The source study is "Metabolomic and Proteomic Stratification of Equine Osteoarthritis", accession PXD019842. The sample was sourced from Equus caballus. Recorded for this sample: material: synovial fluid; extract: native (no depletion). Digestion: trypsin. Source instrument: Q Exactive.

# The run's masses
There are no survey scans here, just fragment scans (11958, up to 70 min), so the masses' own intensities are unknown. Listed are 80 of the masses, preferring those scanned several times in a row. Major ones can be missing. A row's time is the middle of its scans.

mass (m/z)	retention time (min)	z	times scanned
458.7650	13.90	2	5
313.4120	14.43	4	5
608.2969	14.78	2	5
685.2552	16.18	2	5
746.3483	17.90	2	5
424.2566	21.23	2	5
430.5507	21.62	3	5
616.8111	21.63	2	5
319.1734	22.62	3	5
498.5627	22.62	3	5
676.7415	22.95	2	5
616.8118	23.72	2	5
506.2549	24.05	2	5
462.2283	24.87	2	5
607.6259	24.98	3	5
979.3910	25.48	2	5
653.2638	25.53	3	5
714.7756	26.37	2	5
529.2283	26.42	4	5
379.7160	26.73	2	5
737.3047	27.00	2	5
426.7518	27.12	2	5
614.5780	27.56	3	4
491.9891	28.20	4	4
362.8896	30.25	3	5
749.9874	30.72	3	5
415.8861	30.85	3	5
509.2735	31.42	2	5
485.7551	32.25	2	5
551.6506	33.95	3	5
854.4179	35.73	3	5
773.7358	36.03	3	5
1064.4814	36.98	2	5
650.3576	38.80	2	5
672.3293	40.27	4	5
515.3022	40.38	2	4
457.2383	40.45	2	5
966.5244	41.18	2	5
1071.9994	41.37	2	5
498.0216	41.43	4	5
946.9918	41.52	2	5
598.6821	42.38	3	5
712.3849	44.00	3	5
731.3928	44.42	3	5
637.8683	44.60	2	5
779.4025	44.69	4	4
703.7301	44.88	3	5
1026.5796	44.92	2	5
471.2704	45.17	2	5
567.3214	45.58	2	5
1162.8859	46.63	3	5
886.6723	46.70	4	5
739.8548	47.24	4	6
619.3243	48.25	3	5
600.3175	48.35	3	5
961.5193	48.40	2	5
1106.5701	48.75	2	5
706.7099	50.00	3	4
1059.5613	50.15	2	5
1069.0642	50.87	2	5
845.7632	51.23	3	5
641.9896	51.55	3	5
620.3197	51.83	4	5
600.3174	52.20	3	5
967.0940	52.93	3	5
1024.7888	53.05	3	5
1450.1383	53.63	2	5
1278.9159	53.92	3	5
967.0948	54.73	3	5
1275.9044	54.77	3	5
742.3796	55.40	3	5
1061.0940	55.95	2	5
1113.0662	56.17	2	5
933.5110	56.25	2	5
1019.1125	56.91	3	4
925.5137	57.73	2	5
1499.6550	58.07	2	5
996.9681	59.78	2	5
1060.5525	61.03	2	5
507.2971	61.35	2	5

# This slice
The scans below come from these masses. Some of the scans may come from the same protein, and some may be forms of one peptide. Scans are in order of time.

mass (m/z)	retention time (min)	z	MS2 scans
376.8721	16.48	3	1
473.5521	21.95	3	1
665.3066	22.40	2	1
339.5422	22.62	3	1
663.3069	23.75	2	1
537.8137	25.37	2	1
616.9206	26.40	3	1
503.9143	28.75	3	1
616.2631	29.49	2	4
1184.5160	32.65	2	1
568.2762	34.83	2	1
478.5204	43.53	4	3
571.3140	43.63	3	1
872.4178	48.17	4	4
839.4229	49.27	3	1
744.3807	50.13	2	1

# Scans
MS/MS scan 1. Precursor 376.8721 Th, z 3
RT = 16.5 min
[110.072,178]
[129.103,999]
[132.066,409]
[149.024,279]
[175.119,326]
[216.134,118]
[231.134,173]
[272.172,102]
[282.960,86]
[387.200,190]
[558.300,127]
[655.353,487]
Explained peaks: none made
Suggested sequence: not identified

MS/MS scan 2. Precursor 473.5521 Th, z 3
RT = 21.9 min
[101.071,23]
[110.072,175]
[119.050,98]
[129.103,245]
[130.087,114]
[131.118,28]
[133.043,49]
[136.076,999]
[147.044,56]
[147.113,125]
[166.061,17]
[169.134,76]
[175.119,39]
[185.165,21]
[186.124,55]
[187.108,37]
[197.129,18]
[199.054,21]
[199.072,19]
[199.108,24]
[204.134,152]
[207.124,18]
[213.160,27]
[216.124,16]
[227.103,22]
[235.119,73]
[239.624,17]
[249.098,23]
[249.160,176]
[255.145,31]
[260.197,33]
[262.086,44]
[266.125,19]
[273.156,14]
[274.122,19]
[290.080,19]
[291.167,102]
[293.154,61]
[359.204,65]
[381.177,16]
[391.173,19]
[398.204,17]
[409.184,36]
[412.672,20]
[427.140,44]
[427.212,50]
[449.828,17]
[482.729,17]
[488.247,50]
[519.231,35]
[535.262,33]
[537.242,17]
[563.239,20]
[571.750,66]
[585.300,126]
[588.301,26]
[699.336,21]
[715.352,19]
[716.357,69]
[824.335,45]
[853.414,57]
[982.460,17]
Explained peaks: 147.11 -> y1, 204.13 -> y2, 291.17 -> y3, 588.30 -> y6, 716.36 -> y7, 853.41 -> y8, 427.21 -> y8^2, 982.46 -> y9, 571.75 -> y10^2, 129.10 -> y1-H2O, 130.09 -> y1-NH3, 186.12 -> y2-H2O, 187.11 -> y2-NH3, 273.16 -> y3-H2O, 699.34 -> y7-NH3, 482.73 -> y9-H2O^2, 563.24 -> y10-NH3^2, 249.16 -> a2, 262.09 -> C(cam)E-CO internal, 266.13 -> HQ internal, 274.12 -> IC(cam) internal, 290.08 -> C(cam)E internal, 427.14 -> C(cam)EH internal, 101.07 -> Q immonium, 110.07 -> H immonium, 133.04 -> C(cam) immonium, 136.08 -> Y immonium
Suggested sequence: YIC(cam)EHQD(-h2o)SISGK
Confidence: 0.40
Lower-ranked matches: YIC(cam)EHQDS(-h2o)ISGK (0.30); YIC(cam)EHQDSIS(-h2o)GK (0.15)
These differ only in where the modification sits.
From: Albumin (ALB, P35747)

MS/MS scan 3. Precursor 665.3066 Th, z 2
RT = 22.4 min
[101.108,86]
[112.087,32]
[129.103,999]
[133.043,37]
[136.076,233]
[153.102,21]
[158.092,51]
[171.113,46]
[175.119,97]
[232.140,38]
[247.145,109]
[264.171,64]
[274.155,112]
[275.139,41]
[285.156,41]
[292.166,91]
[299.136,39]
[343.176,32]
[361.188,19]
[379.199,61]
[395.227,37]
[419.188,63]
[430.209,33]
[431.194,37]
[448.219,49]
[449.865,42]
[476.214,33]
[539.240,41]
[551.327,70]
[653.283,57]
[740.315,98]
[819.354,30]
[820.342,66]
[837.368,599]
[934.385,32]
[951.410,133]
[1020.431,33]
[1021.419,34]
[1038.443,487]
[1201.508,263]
Explained peaks: 175.12 -> y1, 232.14 -> y2, 539.24 -> y4, 653.28 -> y5, 740.32 -> y6, 837.37 -> y7, 419.19 -> y7^2, 476.21 -> y8^2, 1038.44 -> y9, 1201.51 -> y10, 292.17 -> b2, 379.20 -> b3, 158.09 -> y1-NH3, 819.35 -> y7-H2O, 820.34 -> y7-NH3, 1020.43 -> y9-H2O, 1021.42 -> y9-NH3, 274.16 -> b2-H2O, 275.14 -> b2-NH3, 361.19 -> b3-H2O, 101.11 -> a1, 264.17 -> a2, 299.14 -> SNP internal, 112.09 -> R-NH3 immonium, 133.04 -> C(cam) immonium, 136.08 -> Y immonium
Suggested sequence: KYSNPSNC(cam)FGR
Confidence: 0.99
From: Alpha-2-macroglobulin (A2M, F6RI47)

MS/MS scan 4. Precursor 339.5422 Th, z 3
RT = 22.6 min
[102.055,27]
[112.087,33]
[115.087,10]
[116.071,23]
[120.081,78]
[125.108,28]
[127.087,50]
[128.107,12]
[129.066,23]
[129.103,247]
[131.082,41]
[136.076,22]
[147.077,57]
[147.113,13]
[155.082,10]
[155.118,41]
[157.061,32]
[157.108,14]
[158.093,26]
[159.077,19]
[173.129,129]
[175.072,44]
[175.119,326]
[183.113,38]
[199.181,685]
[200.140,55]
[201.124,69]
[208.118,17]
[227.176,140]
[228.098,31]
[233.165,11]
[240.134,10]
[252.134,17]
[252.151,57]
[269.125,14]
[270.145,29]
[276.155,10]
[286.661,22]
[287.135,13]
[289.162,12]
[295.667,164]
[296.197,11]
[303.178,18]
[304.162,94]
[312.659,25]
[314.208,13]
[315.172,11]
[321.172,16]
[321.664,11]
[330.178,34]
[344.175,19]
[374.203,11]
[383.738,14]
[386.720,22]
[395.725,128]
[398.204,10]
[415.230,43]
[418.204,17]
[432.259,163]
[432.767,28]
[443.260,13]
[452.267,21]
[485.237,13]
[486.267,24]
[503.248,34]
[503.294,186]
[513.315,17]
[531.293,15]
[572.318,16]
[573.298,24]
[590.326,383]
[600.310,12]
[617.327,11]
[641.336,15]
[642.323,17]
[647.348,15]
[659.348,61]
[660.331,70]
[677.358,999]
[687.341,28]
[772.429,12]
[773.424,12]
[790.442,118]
Explained peaks: 175.12 -> y1, 304.16 -> y2, 432.26 -> y3, 503.29 -> y4, 252.15 -> y4^2, 590.33 -> y5, 295.67 -> y5^2, 677.36 -> y6, 790.44 -> y7, 395.73 -> y7^2, 452.27 -> y8^2, 227.18 -> b2, 157.11 -> y1-H2O, 158.09 -> y1-NH3, 287.14 -> y2-NH3, 415.23 -> y3-NH3, 208.12 -> y3-NH3^2, 486.27 -> y4-NH3, 572.32 -> y5-H2O, 573.30 -> y5-NH3, 286.66 -> y5-H2O^2, 659.35 -> y6-H2O, 660.33 -> y6-NH3, 330.18 -> y6-H2O^2, 772.43 -> y7-H2O, 386.72 -> y7-H2O^2, 443.26 -> y8-H2O^2, 199.18 -> a2, 131.08 -> SA-CO internal, 147.08 -> SS-CO internal, 157.06 -> SS-H2O internal, 159.08 -> SA internal, 173.13 -> LS-CO internal, 175.07 -> SS internal, 183.11 -> LS-H2O internal, 200.14 -> AK internal, 201.12 -> LS internal, 296.20 -> LLS-H2O internal, 314.21 -> LLS internal, 374.20 -> SSAK internal, 102.06 -> E immonium, 112.09 -> R-NH3 immonium
Suggested sequence: ILLSSAKER
Confidence: 0.99
From: Albumin (ALB, P35747)

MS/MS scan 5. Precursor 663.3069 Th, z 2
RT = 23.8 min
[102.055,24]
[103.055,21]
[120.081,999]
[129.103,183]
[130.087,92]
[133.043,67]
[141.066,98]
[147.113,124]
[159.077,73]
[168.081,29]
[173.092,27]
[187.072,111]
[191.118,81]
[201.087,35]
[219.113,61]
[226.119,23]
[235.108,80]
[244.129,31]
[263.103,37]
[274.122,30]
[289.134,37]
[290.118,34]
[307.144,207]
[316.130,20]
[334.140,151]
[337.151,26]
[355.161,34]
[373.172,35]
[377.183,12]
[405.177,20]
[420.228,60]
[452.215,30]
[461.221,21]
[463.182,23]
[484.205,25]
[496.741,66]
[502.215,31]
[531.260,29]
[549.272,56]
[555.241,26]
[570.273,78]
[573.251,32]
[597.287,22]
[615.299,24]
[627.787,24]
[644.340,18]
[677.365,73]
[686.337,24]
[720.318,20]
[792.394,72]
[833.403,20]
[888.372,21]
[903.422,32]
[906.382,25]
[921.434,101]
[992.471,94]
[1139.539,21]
Explained peaks: 147.11 -> y1, 307.14 -> y2, 420.23 -> y3, 549.27 -> y4, 677.37 -> y5, 792.39 -> y6, 921.43 -> y7, 461.22 -> y7^2, 992.47 -> y8, 496.74 -> y8^2, 1139.54 -> y9, 570.27 -> y9^2, 627.79 -> y10^2, 187.07 -> b2, 334.14 -> b3, 405.18 -> b4, 906.38 -> b8, 129.10 -> y1-H2O, 130.09 -> y1-NH3, 289.13 -> y2-H2O, 290.12 -> y2-NH3, 531.26 -> y4-H2O, 903.42 -> y7-H2O, 452.22 -> y7-H2O^2, 316.13 -> b3-H2O, 888.37 -> b8-H2O, 159.08 -> a2, 377.18 -> a4, 173.09 -> AE-CO internal, 191.12 -> FA-CO internal, 201.09 -> AE internal, 219.11 -> FA internal, 235.11 -> DF-CO internal, 244.13 -> DK internal, 263.10 -> DF internal, 274.12 -> IC(cam) internal, 355.16 -> EDK-H2O internal, 373.17 -> EDK internal, 463.18 -> DFAE internal, 502.22 -> EDKE internal, 102.06 -> E immonium, 120.08 -> F immonium, 133.04 -> C(cam) immonium
Suggested sequence: ADFAEDKEIC(cam)K
Confidence: 0.99
From: Albumin (ALB, P35747)

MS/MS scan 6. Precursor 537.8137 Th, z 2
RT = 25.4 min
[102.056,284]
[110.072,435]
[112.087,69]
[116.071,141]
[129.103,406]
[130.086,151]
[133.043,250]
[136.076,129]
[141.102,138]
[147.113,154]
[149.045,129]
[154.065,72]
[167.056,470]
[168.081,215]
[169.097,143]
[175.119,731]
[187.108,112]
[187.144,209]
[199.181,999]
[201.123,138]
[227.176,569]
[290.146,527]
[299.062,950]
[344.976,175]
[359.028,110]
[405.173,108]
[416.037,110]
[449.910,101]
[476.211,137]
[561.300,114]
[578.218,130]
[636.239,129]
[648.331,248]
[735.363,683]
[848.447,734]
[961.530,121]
Compared with scan 4, this peptide measures about 58.01 Da heavier. The peaks in common include that scan's b2 and y1. Moved by the same mass: that scan's y4 to 561.30, y5 to 648.33, y6 to 735.36, y7 to 848.45.
Explained peaks: 175.12 -> y1, 561.30 -> y4, 648.33 -> y5, 735.36 -> y6, 848.45 -> y7, 961.53 -> y8, 227.18 -> b2, 199.18 -> a2, 201.12 -> LS internal, 102.06 -> E immonium, 112.09 -> R-NH3 immonium
Suggested sequence: ILLSSAK(cm)ER
Confidence: 0.70
From: Albumin (ALB, P35747), if the peptide is right

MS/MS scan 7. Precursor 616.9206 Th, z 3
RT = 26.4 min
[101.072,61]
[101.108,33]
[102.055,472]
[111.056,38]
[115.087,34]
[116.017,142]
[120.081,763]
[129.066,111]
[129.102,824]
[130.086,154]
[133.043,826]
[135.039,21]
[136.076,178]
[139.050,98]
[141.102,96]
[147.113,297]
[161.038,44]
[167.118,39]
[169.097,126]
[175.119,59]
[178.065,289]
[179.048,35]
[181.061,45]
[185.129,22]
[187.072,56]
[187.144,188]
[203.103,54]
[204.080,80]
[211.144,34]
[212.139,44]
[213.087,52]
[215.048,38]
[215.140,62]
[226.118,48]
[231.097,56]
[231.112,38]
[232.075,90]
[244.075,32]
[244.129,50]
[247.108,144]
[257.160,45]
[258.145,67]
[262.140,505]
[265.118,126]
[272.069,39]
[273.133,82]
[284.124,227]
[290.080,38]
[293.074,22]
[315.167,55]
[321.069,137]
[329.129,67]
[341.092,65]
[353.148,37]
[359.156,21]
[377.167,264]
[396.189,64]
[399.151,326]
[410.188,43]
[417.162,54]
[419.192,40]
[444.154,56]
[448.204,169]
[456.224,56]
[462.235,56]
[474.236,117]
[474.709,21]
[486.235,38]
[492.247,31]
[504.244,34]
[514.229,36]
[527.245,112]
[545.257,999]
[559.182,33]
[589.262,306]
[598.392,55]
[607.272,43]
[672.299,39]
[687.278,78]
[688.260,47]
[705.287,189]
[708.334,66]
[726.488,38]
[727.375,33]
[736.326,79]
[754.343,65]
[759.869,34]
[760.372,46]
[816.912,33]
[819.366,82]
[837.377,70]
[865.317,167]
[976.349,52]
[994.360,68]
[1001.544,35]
Explained peaks: 147.11 -> y1, 262.14 -> y2, 377.17 -> y3, 448.20 -> y4, 545.26 -> y5, 273.13 -> y5^2, 705.29 -> y6, 353.15 -> y6^2, 865.32 -> y7, 994.36 -> y8, 492.25 -> b4, 607.27 -> b5, 754.34 -> b6, 129.10 -> y1-H2O, 130.09 -> y1-NH3, 244.13 -> y2-H2O, 359.16 -> y3-H2O, 527.25 -> y5-H2O, 687.28 -> y6-H2O, 688.26 -> y6-NH3, 976.35 -> y8-H2O, 474.24 -> b4-H2O, 589.26 -> b5-H2O, 736.33 -> b6-H2O, 837.38 -> b7-H2O, 419.19 -> b7-H2O^2, 102.06 -> a1, 265.12 -> a2, 141.10 -> PA-CO internal, 169.10 -> PA internal, 187.07 -> AD internal, 203.10 -> TE-CO internal, 213.09 -> TE-H2O internal, 231.10 -> TE internal, 272.07 -> EC(cam)-H2O internal, 284.12 -> PAD internal, 290.08 -> EC(cam) internal, 293.07 -> C(cam)C(cam)-CO internal, 315.17 -> KAD internal, 321.07 -> C(cam)C(cam) internal, 329.13 -> C(cam)PA internal, 399.15 -> PADD internal, 444.15 -> C(cam)PAD internal, 462.24 -> KADF internal, 101.11 -> K immonium, 120.08 -> F immonium, 133.04 -> C(cam) immonium, 136.08 -> Y immonium
Suggested sequence: EYKADFTEC(cam)C(cam)PADDK
Confidence: 0.99
From: Albumin (ALB, P35747)

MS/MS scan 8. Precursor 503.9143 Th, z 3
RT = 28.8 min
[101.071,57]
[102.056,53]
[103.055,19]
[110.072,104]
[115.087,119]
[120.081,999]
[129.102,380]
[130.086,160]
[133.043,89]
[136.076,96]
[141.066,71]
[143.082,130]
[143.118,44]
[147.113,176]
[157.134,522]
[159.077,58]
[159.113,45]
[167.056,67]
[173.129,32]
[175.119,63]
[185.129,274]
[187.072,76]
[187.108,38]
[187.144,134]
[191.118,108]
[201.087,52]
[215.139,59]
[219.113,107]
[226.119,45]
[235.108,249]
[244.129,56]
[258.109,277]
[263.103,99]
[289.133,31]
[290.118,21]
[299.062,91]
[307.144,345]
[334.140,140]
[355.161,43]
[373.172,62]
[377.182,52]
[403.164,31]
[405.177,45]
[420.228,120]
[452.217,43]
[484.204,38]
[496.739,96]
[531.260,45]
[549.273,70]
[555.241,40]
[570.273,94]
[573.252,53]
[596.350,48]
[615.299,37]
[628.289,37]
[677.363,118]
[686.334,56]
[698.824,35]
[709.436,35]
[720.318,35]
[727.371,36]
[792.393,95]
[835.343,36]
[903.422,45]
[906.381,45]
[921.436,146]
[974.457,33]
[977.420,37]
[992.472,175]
Relative to scan 5, the neutral mass is about 184.12 Da heavier. Shared peaks include scan 5's y3, y4, y5, y6, y7, y8, y8^2 and y9^2.
Explained peaks: 147.11 -> y1, 307.14 -> y2, 420.23 -> y3, 549.27 -> y4, 677.36 -> y5, 792.39 -> y6, 921.44 -> y7, 992.47 -> y8, 496.74 -> y8^2, 570.27 -> y9^2, 698.82 -> y12^2, 185.13 -> b2, 129.10 -> y1-H2O, 130.09 -> y1-NH3, 289.13 -> y2-H2O, 290.12 -> y2-NH3, 531.26 -> y4-H2O, 903.42 -> y7-H2O, 452.22 -> y7-H2O^2, 974.46 -> y8-H2O, 157.13 -> a2, 115.09 -> AA-CO internal, 143.08 -> AA internal, 159.08 -> AD-CO internal, 187.07 -> AD internal, 191.12 -> FA-CO internal, 201.09 -> AE internal, 219.11 -> FA internal, 235.11 -> DF-CO internal, 244.13 -> DK internal, 258.11 -> AAD internal, 263.10 -> DF internal, 334.14 -> ADF internal, 355.16 -> EDK-H2O internal, 373.17 -> EDK internal, 403.16 -> EIC(cam) internal, 405.18 -> AADF internal, 102.06 -> E immonium, 120.08 -> F immonium, 133.04 -> C(cam) immonium
Suggested sequence: LAADFAEDKEIC(cam)K
Confidence: 0.99
From: Albumin (ALB, P35747)

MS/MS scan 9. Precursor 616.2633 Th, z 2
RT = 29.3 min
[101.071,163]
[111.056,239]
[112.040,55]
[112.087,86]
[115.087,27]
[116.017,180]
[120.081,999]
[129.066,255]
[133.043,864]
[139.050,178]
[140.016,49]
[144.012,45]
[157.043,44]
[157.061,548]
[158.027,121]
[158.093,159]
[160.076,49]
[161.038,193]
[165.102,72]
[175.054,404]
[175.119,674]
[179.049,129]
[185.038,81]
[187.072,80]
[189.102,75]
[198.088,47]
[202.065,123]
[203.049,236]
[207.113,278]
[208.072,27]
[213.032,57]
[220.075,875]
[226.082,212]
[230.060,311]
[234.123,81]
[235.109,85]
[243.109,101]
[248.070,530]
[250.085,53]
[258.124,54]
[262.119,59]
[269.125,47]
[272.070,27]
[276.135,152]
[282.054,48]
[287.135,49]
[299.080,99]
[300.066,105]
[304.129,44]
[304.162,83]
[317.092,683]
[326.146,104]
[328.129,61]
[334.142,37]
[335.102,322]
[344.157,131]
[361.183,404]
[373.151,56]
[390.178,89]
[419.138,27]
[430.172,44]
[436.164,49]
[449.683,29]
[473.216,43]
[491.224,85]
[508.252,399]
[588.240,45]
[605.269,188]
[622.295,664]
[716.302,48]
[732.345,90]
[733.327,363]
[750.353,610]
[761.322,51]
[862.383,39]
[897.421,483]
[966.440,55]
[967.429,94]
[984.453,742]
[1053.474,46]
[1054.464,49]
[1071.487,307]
Explained peaks: 175.12 -> y1, 304.16 -> y2, 361.18 -> y3, 508.25 -> y4, 622.30 -> y5, 750.35 -> y6, 897.42 -> y7, 984.45 -> y8, 1071.49 -> y9, 248.07 -> b2, 335.10 -> b3, 158.09 -> y1-NH3, 287.14 -> y2-NH3, 344.16 -> y3-NH3, 491.22 -> y4-NH3, 605.27 -> y5-NH3, 732.35 -> y6-H2O, 733.33 -> y6-NH3, 966.44 -> y8-H2O, 967.43 -> y8-NH3, 1053.47 -> y9-H2O, 1054.46 -> y9-NH3, 230.06 -> b2-H2O, 317.09 -> b3-H2O, 133.04 -> a1, 220.08 -> a2, 187.07 -> GE internal, 207.11 -> SF-CO internal, 234.12 -> NF-CO internal, 235.11 -> SF internal, 243.11 -> QN internal, 262.12 -> NF internal, 276.14 -> FQ internal, 334.14 -> FGE internal, 390.18 -> FQN internal, 101.07 -> Q immonium, 112.09 -> R-NH3 immonium, 120.08 -> F immonium
Suggested sequence: C(cam)SSFQNFGER
Confidence: 0.99
From: Albumin (ALB, P35747)

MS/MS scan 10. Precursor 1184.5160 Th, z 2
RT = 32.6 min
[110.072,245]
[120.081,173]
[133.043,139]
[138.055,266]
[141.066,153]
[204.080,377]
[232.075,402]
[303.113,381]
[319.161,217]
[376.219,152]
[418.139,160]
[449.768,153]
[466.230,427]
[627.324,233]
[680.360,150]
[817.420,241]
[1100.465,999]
Explained peaks: 319.16 -> y3, 466.23 -> y4, 680.36 -> y6, 817.42 -> y7, 232.08 -> b2, 303.11 -> b3, 418.14 -> b4, 133.04 -> a1, 204.08 -> a2, 110.07 -> H immonium, 120.08 -> F immonium
Suggested sequence: C(cam)AADESAENC(cam)DKSLHTLFGDK
Confidence: 0.90
From: Albumin (ALB, P35747)

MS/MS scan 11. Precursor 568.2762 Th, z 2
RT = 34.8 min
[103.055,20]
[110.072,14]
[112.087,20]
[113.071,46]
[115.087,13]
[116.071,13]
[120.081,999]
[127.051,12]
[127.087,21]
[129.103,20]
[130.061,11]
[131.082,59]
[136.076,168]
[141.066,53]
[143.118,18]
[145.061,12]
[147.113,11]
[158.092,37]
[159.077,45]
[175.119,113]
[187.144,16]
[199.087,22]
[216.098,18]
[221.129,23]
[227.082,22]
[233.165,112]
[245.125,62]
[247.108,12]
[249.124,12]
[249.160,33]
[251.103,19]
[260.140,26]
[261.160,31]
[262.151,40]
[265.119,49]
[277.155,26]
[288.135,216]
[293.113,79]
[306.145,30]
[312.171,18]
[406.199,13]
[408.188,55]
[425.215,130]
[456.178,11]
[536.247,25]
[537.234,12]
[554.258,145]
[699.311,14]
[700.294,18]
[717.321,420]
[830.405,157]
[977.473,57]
Explained peaks: 175.12 -> y1, 262.15 -> y2, 425.22 -> y3, 554.26 -> y4, 717.32 -> y5, 830.41 -> y6, 977.47 -> y7, 159.08 -> b2, 306.15 -> b3, 158.09 -> y1-NH3, 245.13 -> y2-NH3, 408.19 -> y3-NH3, 536.25 -> y4-H2O, 537.23 -> y4-NH3, 699.31 -> y5-H2O, 700.29 -> y5-NH3, 141.07 -> b2-H2O, 288.14 -> b3-H2O, 131.08 -> a2, 221.13 -> TF-CO internal, 233.17 -> FL-CO internal, 249.12 -> TF internal, 249.16 -> LY-CO internal, 251.10 -> YS internal, 261.16 -> FL internal, 265.12 -> YE-CO internal, 277.16 -> LY internal, 293.11 -> YE internal, 406.20 -> LYE internal, 456.18 -> YEY internal, 112.09 -> R-NH3 immonium, 120.08 -> F immonium, 136.08 -> Y immonium
Suggested sequence: GTFLYEYSR
Confidence: 0.99
From: Albumin (ALB, P35747)

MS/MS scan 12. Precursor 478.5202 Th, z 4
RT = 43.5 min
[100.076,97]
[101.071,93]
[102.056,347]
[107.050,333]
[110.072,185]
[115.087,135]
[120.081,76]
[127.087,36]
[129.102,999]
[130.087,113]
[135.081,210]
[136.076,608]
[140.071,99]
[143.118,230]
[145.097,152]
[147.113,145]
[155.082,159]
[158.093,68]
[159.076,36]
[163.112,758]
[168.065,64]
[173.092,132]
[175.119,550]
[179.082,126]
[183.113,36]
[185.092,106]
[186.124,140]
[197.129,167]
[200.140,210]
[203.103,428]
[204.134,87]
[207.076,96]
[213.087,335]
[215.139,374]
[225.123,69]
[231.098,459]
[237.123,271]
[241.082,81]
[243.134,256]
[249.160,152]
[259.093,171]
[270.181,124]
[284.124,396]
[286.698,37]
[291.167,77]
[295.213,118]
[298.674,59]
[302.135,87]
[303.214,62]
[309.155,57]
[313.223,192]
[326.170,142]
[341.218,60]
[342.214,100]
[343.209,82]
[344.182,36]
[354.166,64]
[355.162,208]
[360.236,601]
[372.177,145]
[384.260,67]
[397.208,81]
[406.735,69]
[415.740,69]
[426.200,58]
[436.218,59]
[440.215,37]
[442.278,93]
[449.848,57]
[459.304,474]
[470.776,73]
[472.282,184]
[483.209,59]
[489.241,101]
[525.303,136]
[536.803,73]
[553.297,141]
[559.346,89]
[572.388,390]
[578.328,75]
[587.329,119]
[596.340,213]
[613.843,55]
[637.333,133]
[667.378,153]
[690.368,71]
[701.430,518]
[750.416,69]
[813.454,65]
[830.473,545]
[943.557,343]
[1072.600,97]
Explained peaks: 175.12 -> y1, 303.21 -> y2, 360.24 -> y3, 459.30 -> y4, 572.39 -> y5, 286.70 -> y5^2, 701.43 -> y6, 830.47 -> y7, 415.74 -> y7^2, 943.56 -> y8, 472.28 -> y8^2, 1072.60 -> y9, 536.80 -> y9^2, 587.33 -> y10^2, 200.14 -> b2, 313.22 -> b3, 525.30 -> b5, 596.34 -> b6, 298.67 -> b6^2, 667.38 -> b7, 158.09 -> y1-NH3, 343.21 -> y3-NH3, 442.28 -> y4-NH3, 342.21 -> y6-H2O^2, 813.45 -> y7-NH3, 406.74 -> y7-H2O^2, 613.84 -> y11-H2O^2, 183.11 -> b2-NH3, 295.21 -> b3-H2O, 197.13 -> b4-NH3^2, 578.33 -> b6-H2O, 270.18 -> LVG internal, 284.12 -> PDA internal, 302.14 -> ATE internal, 326.17 -> LPD internal, 344.18 -> TEL internal, 354.17 -> ELE-H2O internal, 355.16 -> PDAA internal, 372.18 -> ELE internal, 397.21 -> LPDA internal, 426.20 -> PDAAA internal, 102.06 -> E immonium
Suggested sequence: AKLPDAAATELEELVGKR
Confidence: 0.99
From: Vitamin D-binding protein (GC, F6T0P6)

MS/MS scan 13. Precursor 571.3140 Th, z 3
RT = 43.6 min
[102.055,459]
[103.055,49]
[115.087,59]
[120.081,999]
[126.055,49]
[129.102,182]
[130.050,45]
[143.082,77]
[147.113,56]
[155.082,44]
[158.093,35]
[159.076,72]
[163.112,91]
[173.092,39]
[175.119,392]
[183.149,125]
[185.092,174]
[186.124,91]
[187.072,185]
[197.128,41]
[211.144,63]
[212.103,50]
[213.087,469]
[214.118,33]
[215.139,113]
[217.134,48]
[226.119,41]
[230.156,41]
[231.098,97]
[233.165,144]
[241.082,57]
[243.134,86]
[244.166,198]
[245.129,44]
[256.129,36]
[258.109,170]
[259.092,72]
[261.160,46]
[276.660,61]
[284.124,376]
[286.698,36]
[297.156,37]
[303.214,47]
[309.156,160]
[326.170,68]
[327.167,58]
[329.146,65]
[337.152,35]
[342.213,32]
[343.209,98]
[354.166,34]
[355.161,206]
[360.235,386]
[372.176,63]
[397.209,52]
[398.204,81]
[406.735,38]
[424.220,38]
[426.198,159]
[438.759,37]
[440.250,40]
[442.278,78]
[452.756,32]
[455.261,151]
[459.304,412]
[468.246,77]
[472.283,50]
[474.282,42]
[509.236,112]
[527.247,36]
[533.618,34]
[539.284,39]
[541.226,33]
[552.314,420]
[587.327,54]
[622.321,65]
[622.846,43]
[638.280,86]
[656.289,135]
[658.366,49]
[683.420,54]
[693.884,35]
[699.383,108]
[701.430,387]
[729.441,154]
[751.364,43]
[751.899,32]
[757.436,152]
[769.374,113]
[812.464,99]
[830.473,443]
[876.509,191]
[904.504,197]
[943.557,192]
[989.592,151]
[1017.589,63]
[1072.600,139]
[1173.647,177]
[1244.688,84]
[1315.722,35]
Against scan 12, this peptide measures about 199.13 Da lighter. Shared peaks include scan 12's y4, y5^2, y6, y7, y8, y8^2, y9 and y10^2. Shifted by that mass: that scan's b5 to 326.17 (b3 here), b6 to 397.21 (b4 here), b7 to 468.25 (b5 here).
Explained peaks: 175.12 -> y1, 303.21 -> y2, 360.24 -> y3, 459.30 -> y4, 230.16 -> y4^2, 286.70 -> y5^2, 701.43 -> y6, 830.47 -> y7, 943.56 -> y8, 472.28 -> y8^2, 1072.60 -> y9, 1173.65 -> y10, 587.33 -> y10^2, 1244.69 -> y11, 622.85 -> y11^2, 1315.72 -> y12, 658.37 -> y12^2, 693.88 -> y13^2, 533.62 -> y15^3, 211.14 -> b2, 326.17 -> b3, 397.21 -> b4, 468.25 -> b5, 539.28 -> b6, 769.37 -> b8, 158.09 -> y1-NH3, 343.21 -> y3-NH3, 442.28 -> y4-NH3, 683.42 -> y6-H2O, 342.21 -> y6-H2O^2, 812.46 -> y7-H2O, 406.74 -> y7-H2O^2, 622.32 -> b7-H2O, 751.36 -> b8-H2O, 183.15 -> a2, 440.25 -> a5, 214.12 -> AAA internal, 258.11 -> DAA internal, 284.12 -> PDA internal, 329.15 -> DAAA internal, 354.17 -> ELE-H2O internal, 355.16 -> PDAA internal, 372.18 -> ELE internal, 426.20 -> PDAAA internal, 527.25 -> PDAAAT internal, 102.06 -> E immonium
Suggested sequence: LPDAAATELEELVGKR
Confidence: 0.99
From: Vitamin D-binding protein (GC, F6T0P6)

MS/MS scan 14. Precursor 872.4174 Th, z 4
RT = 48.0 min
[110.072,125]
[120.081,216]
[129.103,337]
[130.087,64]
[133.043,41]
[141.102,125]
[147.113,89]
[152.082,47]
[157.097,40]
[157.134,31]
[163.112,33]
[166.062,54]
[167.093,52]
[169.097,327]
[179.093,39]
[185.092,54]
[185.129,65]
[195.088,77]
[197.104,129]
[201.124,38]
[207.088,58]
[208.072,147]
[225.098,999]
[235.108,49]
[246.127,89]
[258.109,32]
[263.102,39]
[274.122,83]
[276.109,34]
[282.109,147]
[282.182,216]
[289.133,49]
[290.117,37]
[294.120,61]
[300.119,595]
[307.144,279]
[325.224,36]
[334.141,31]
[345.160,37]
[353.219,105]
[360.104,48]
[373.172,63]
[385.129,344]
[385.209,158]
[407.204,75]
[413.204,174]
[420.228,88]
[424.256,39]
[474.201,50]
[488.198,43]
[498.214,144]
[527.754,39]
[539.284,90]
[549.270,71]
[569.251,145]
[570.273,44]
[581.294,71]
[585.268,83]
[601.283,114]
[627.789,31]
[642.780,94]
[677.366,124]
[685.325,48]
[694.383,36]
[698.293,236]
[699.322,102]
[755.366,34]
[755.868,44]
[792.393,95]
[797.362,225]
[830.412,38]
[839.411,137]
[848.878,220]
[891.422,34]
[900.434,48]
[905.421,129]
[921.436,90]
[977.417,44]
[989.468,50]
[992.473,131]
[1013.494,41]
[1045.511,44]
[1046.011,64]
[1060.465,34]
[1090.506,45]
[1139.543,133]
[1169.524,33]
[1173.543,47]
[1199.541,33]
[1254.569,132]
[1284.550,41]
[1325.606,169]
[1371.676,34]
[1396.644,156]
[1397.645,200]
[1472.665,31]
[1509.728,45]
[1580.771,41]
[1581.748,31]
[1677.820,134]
Against scan 8, the neutral mass is about 1976.92 Da heavier. Shared peaks include that scan's y2, y3, y4, y5, y6, y7, y8 and y9^2.
Explained peaks: 147.11 -> y1, 307.14 -> y2, 420.23 -> y3, 549.27 -> y4, 677.37 -> y5, 792.39 -> y6, 921.44 -> y7, 992.47 -> y8, 1139.54 -> y9, 570.27 -> y9^2, 1254.57 -> y10, 627.79 -> y10^2, 1325.61 -> y11, 1396.64 -> y12, 1509.73 -> y13, 755.37 -> y13^2, 1580.77 -> y14, 1677.82 -> y15, 839.41 -> y15^2, 1045.51 -> y19^2, 225.10 -> b2, 385.13 -> b3, 498.21 -> b4, 569.25 -> b5, 698.29 -> b6, 797.36 -> b7, 527.75 -> b9^2, 1169.52 -> b10, 585.27 -> b10^2, 1284.55 -> b11, 642.78 -> b11^2, 1397.65 -> b12, 699.32 -> b12^2, 848.88 -> b15^2, 905.42 -> b16^2, 989.47 -> b18^2, 1046.01 -> b19^2, 129.10 -> y1-H2O, 130.09 -> y1-NH3, 289.13 -> y2-H2O, 290.12 -> y2-NH3, 830.41 -> y15-H2O^2, 207.09 -> b2-H2O, 197.10 -> a2, 141.10 -> PA-CO internal, 157.10 -> PS-CO internal, 157.13 -> IA-CO internal, 169.10 -> PA internal, 185.09 -> PS internal, 185.13 -> IA internal, 235.11 -> DF-CO internal, 246.13 -> C(cam)I-CO internal, 258.11 -> AAD internal, 263.10 -> DF internal, 274.12 -> C(cam)I internal, 282.11 -> PSD-H2O internal, 282.18 -> LPA internal, 300.12 -> PSD internal, 334.14 -> ADF internal, 345.16 -> C(cam)IA internal, 353.22 -> PALA internal, 360.10 -> EDD internal, 373.17 -> KED internal, 413.20 -> DLPS internal, 424.26 -> PALAA internal, 474.20 -> C(cam)IAE internal, 488.20 -> KEDD internal, 539.28 -> PALAAD internal, 581.29 -> PSDLPA internal, 110.07 -> H immonium, 120.08 -> F immonium, 133.04 -> C(cam) immonium, 755.87 -> y13^2+i
Suggested sequence: SHC(cam)IAEVKEDDLPSDLPALAADFAEDKEIC(cam)K
Confidence: 0.99
From: Albumin (ALB, P35747)

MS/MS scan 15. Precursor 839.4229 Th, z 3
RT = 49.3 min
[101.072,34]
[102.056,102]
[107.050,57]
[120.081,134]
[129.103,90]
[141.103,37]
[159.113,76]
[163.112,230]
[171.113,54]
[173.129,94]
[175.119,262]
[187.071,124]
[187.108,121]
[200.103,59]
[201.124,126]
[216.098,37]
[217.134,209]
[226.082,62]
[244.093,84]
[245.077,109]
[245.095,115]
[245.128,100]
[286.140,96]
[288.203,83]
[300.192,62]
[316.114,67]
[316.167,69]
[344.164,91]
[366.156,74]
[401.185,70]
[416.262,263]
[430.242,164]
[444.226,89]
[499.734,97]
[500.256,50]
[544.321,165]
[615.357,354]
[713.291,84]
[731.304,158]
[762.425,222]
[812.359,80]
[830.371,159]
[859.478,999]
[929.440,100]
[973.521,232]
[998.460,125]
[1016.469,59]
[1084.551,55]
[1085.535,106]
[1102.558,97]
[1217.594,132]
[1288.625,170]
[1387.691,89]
Explained peaks: 175.12 -> y1, 288.20 -> y2, 416.26 -> y4, 544.32 -> y5, 615.36 -> y6, 762.43 -> y7, 859.48 -> y8, 430.24 -> y8^2, 973.52 -> y9, 1102.56 -> y10, 1217.59 -> y11, 1288.63 -> y12, 1387.69 -> y13, 187.11 -> b2, 731.30 -> b8, 830.37 -> b9, 929.44 -> b10, 1016.47 -> b11, 1084.55 -> y10-H2O, 1085.54 -> y10-NH3, 713.29 -> b8-H2O, 812.36 -> b9-H2O, 998.46 -> b11-H2O, 159.11 -> a2, 171.11 -> VA internal, 173.13 -> SL-CO internal, 187.07 -> AD internal, 200.10 -> AQ internal, 201.12 -> SL internal, 216.10 -> EN-CO internal, 217.13 -> PF-CO internal, 226.08 -> EN-H2O internal, 244.09 -> EN internal, 245.08 -> DE internal, 245.10 -> PM(ox) internal, 245.13 -> PF internal, 286.14 -> VAD internal, 300.19 -> VSL internal, 316.11 -> ADE internal, 316.17 -> PFA internal, 344.16 -> PM(ox)V internal, 401.19 -> GPM(ox)V internal, 444.23 -> PFAQ internal, 101.07 -> Q immonium, 102.06 -> E immonium, 120.08 -> F immonium
Suggested sequence: VSN(deam)GAGPM(ox)VVSLVADENPFAQGALR
Confidence: 0.65
Lower-ranked matches: VSN(deam)GAGP(ox)MVVSLVADENPFAQGALR (0.30)
These differ only in where the modification sits.
From: Gelsolin (GSN, Q28372)

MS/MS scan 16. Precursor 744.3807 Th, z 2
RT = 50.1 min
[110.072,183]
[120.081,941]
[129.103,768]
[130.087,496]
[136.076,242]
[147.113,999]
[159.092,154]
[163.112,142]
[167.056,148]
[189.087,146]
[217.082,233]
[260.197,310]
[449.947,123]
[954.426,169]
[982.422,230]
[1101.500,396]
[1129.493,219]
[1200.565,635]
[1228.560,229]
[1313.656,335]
Explained peaks: 147.11 -> y1, 260.20 -> y2, 982.42 -> b9, 1129.49 -> b10, 1228.56 -> b11, 129.10 -> y1-H2O, 130.09 -> y1-NH3, 954.43 -> a9, 1101.50 -> a10, 1200.57 -> a11, 120.08 -> F immonium, 159.09 -> W immonium
Suggested sequence: SEGNTWLTAFVLK with a sodium ion in place of a proton (+21.982 Da); the site is not settled
Confidence: 0.40
From: Alpha-2-macroglobulin (A2M, F6RI47), if the peptide is right

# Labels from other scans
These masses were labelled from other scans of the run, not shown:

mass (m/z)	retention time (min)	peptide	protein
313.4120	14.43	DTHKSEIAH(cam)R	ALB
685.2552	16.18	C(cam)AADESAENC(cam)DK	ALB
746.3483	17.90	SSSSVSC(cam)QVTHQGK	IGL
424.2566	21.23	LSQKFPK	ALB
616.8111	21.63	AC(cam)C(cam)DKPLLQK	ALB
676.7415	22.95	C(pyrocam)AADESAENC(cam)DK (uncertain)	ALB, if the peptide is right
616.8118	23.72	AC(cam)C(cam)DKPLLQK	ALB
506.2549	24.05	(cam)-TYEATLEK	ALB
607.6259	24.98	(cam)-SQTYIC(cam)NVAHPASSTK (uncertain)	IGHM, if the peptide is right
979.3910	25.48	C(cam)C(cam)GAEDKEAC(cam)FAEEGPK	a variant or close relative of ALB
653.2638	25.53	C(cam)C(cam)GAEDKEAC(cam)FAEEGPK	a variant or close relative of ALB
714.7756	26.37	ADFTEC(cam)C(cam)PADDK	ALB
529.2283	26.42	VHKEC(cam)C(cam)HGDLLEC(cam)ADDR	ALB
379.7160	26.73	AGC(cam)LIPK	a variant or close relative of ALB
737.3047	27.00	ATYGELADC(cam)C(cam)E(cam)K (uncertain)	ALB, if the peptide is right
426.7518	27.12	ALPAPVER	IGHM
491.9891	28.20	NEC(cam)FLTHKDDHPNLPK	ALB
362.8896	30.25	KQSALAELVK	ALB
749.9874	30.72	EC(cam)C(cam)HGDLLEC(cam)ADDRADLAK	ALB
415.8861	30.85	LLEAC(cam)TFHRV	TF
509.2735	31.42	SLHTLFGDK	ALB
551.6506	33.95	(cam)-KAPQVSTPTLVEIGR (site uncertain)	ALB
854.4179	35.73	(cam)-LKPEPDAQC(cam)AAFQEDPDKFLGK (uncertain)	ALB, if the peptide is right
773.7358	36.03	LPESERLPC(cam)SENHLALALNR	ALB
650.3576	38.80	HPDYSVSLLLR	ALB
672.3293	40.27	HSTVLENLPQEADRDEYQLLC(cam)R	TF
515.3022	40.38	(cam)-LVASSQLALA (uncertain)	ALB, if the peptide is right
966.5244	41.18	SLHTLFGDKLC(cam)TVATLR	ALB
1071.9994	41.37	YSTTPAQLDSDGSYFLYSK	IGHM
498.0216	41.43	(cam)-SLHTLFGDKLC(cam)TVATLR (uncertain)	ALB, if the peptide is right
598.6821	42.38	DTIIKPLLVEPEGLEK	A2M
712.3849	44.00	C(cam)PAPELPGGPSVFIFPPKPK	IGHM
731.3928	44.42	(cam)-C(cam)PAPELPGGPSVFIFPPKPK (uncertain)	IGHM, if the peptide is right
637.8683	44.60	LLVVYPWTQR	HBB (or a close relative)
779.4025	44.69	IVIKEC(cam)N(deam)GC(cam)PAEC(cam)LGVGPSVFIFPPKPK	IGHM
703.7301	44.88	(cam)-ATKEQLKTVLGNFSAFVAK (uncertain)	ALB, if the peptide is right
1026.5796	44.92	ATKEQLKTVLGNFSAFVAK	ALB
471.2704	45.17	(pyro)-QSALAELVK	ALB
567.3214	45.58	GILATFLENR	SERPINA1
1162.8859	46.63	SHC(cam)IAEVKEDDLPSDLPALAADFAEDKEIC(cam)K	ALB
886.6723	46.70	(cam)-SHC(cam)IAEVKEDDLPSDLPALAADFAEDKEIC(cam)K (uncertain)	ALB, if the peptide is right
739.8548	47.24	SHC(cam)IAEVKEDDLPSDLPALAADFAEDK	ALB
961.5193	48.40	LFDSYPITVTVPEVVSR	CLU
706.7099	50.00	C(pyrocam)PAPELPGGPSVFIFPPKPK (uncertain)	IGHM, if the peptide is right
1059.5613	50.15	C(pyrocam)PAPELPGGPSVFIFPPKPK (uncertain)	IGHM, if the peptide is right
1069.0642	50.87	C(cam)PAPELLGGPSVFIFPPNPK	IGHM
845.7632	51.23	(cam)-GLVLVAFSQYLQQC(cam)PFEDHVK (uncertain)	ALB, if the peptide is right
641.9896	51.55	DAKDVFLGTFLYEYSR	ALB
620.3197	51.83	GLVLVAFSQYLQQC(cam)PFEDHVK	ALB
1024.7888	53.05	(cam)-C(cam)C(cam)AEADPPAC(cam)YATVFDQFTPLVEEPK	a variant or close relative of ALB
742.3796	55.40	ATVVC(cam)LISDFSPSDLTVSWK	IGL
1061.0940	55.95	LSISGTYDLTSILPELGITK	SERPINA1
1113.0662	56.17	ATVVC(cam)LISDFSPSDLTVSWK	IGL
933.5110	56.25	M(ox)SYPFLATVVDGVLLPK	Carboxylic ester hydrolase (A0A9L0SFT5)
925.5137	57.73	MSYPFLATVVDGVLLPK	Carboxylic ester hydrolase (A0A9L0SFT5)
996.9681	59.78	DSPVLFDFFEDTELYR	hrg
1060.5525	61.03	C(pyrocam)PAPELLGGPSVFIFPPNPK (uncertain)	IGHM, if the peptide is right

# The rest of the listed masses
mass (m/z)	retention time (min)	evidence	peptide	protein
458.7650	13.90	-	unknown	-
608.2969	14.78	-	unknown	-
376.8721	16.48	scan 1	unknown	-
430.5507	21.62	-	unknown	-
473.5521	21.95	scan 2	YIC(cam)EHQD(-h2o)SISGK (site uncertain)	ALB
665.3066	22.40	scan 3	KYSNPSNC(cam)FGR	A2M
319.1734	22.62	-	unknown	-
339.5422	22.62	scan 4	ILLSSAKER	ALB
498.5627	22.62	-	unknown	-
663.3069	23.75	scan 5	ADFAEDKEIC(cam)K	ALB
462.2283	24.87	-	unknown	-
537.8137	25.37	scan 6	ILLSSAK(cm)ER (uncertain)	ALB, if the peptide is right
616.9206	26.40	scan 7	EYKADFTEC(cam)C(cam)PADDK	ALB
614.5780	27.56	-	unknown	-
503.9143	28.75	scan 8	LAADFAEDKEIC(cam)K	ALB
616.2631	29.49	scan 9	C(cam)SSFQNFGER	ALB
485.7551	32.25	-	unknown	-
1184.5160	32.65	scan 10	C(cam)AADESAENC(cam)DKSLHTLFGDK	ALB
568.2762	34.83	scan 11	GTFLYEYSR	ALB
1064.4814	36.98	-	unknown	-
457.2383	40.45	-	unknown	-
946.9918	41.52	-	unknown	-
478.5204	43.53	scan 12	AKLPDAAATELEELVGKR	Vitamin D-binding protein (F6T0P6)
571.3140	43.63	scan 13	LPDAAATELEELVGKR	Vitamin D-binding protein (F6T0P6)
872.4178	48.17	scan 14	SHC(cam)IAEVKEDDLPSDLPALAADFAEDKEIC(cam)K	ALB
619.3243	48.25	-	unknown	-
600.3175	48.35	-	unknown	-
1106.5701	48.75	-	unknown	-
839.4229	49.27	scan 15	VSN(deam)GAGPM(ox)VVSLVADENPFAQGALR (site uncertain)	GSN
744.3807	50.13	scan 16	SEGNTWLTAFVLK with a sodium ion in place of a proton (+21.982 Da); the site is not settled (only a guess)	A2M, if the peptide is right
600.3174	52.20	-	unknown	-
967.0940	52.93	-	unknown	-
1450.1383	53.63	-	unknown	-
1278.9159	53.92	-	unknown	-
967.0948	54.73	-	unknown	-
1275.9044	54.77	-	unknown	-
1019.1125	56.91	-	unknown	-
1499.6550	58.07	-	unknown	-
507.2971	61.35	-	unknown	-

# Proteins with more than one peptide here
- Scans 2, 4, 5, 7, 8, 9, 10, 11 and 14: 9 peptides of Albumin (ALB, P35747). These scans cover residues 77-97, 183-197, 212-220, 223-232, 286-297, 310-340 and 351-359 of its 607 residues. Scan 6 may belong here too.
- Scans 12 and 13: 2 peptides of Vitamin D-binding protein (GC, F6T0P6). These scans cover residues 442-459 of its 488 residues.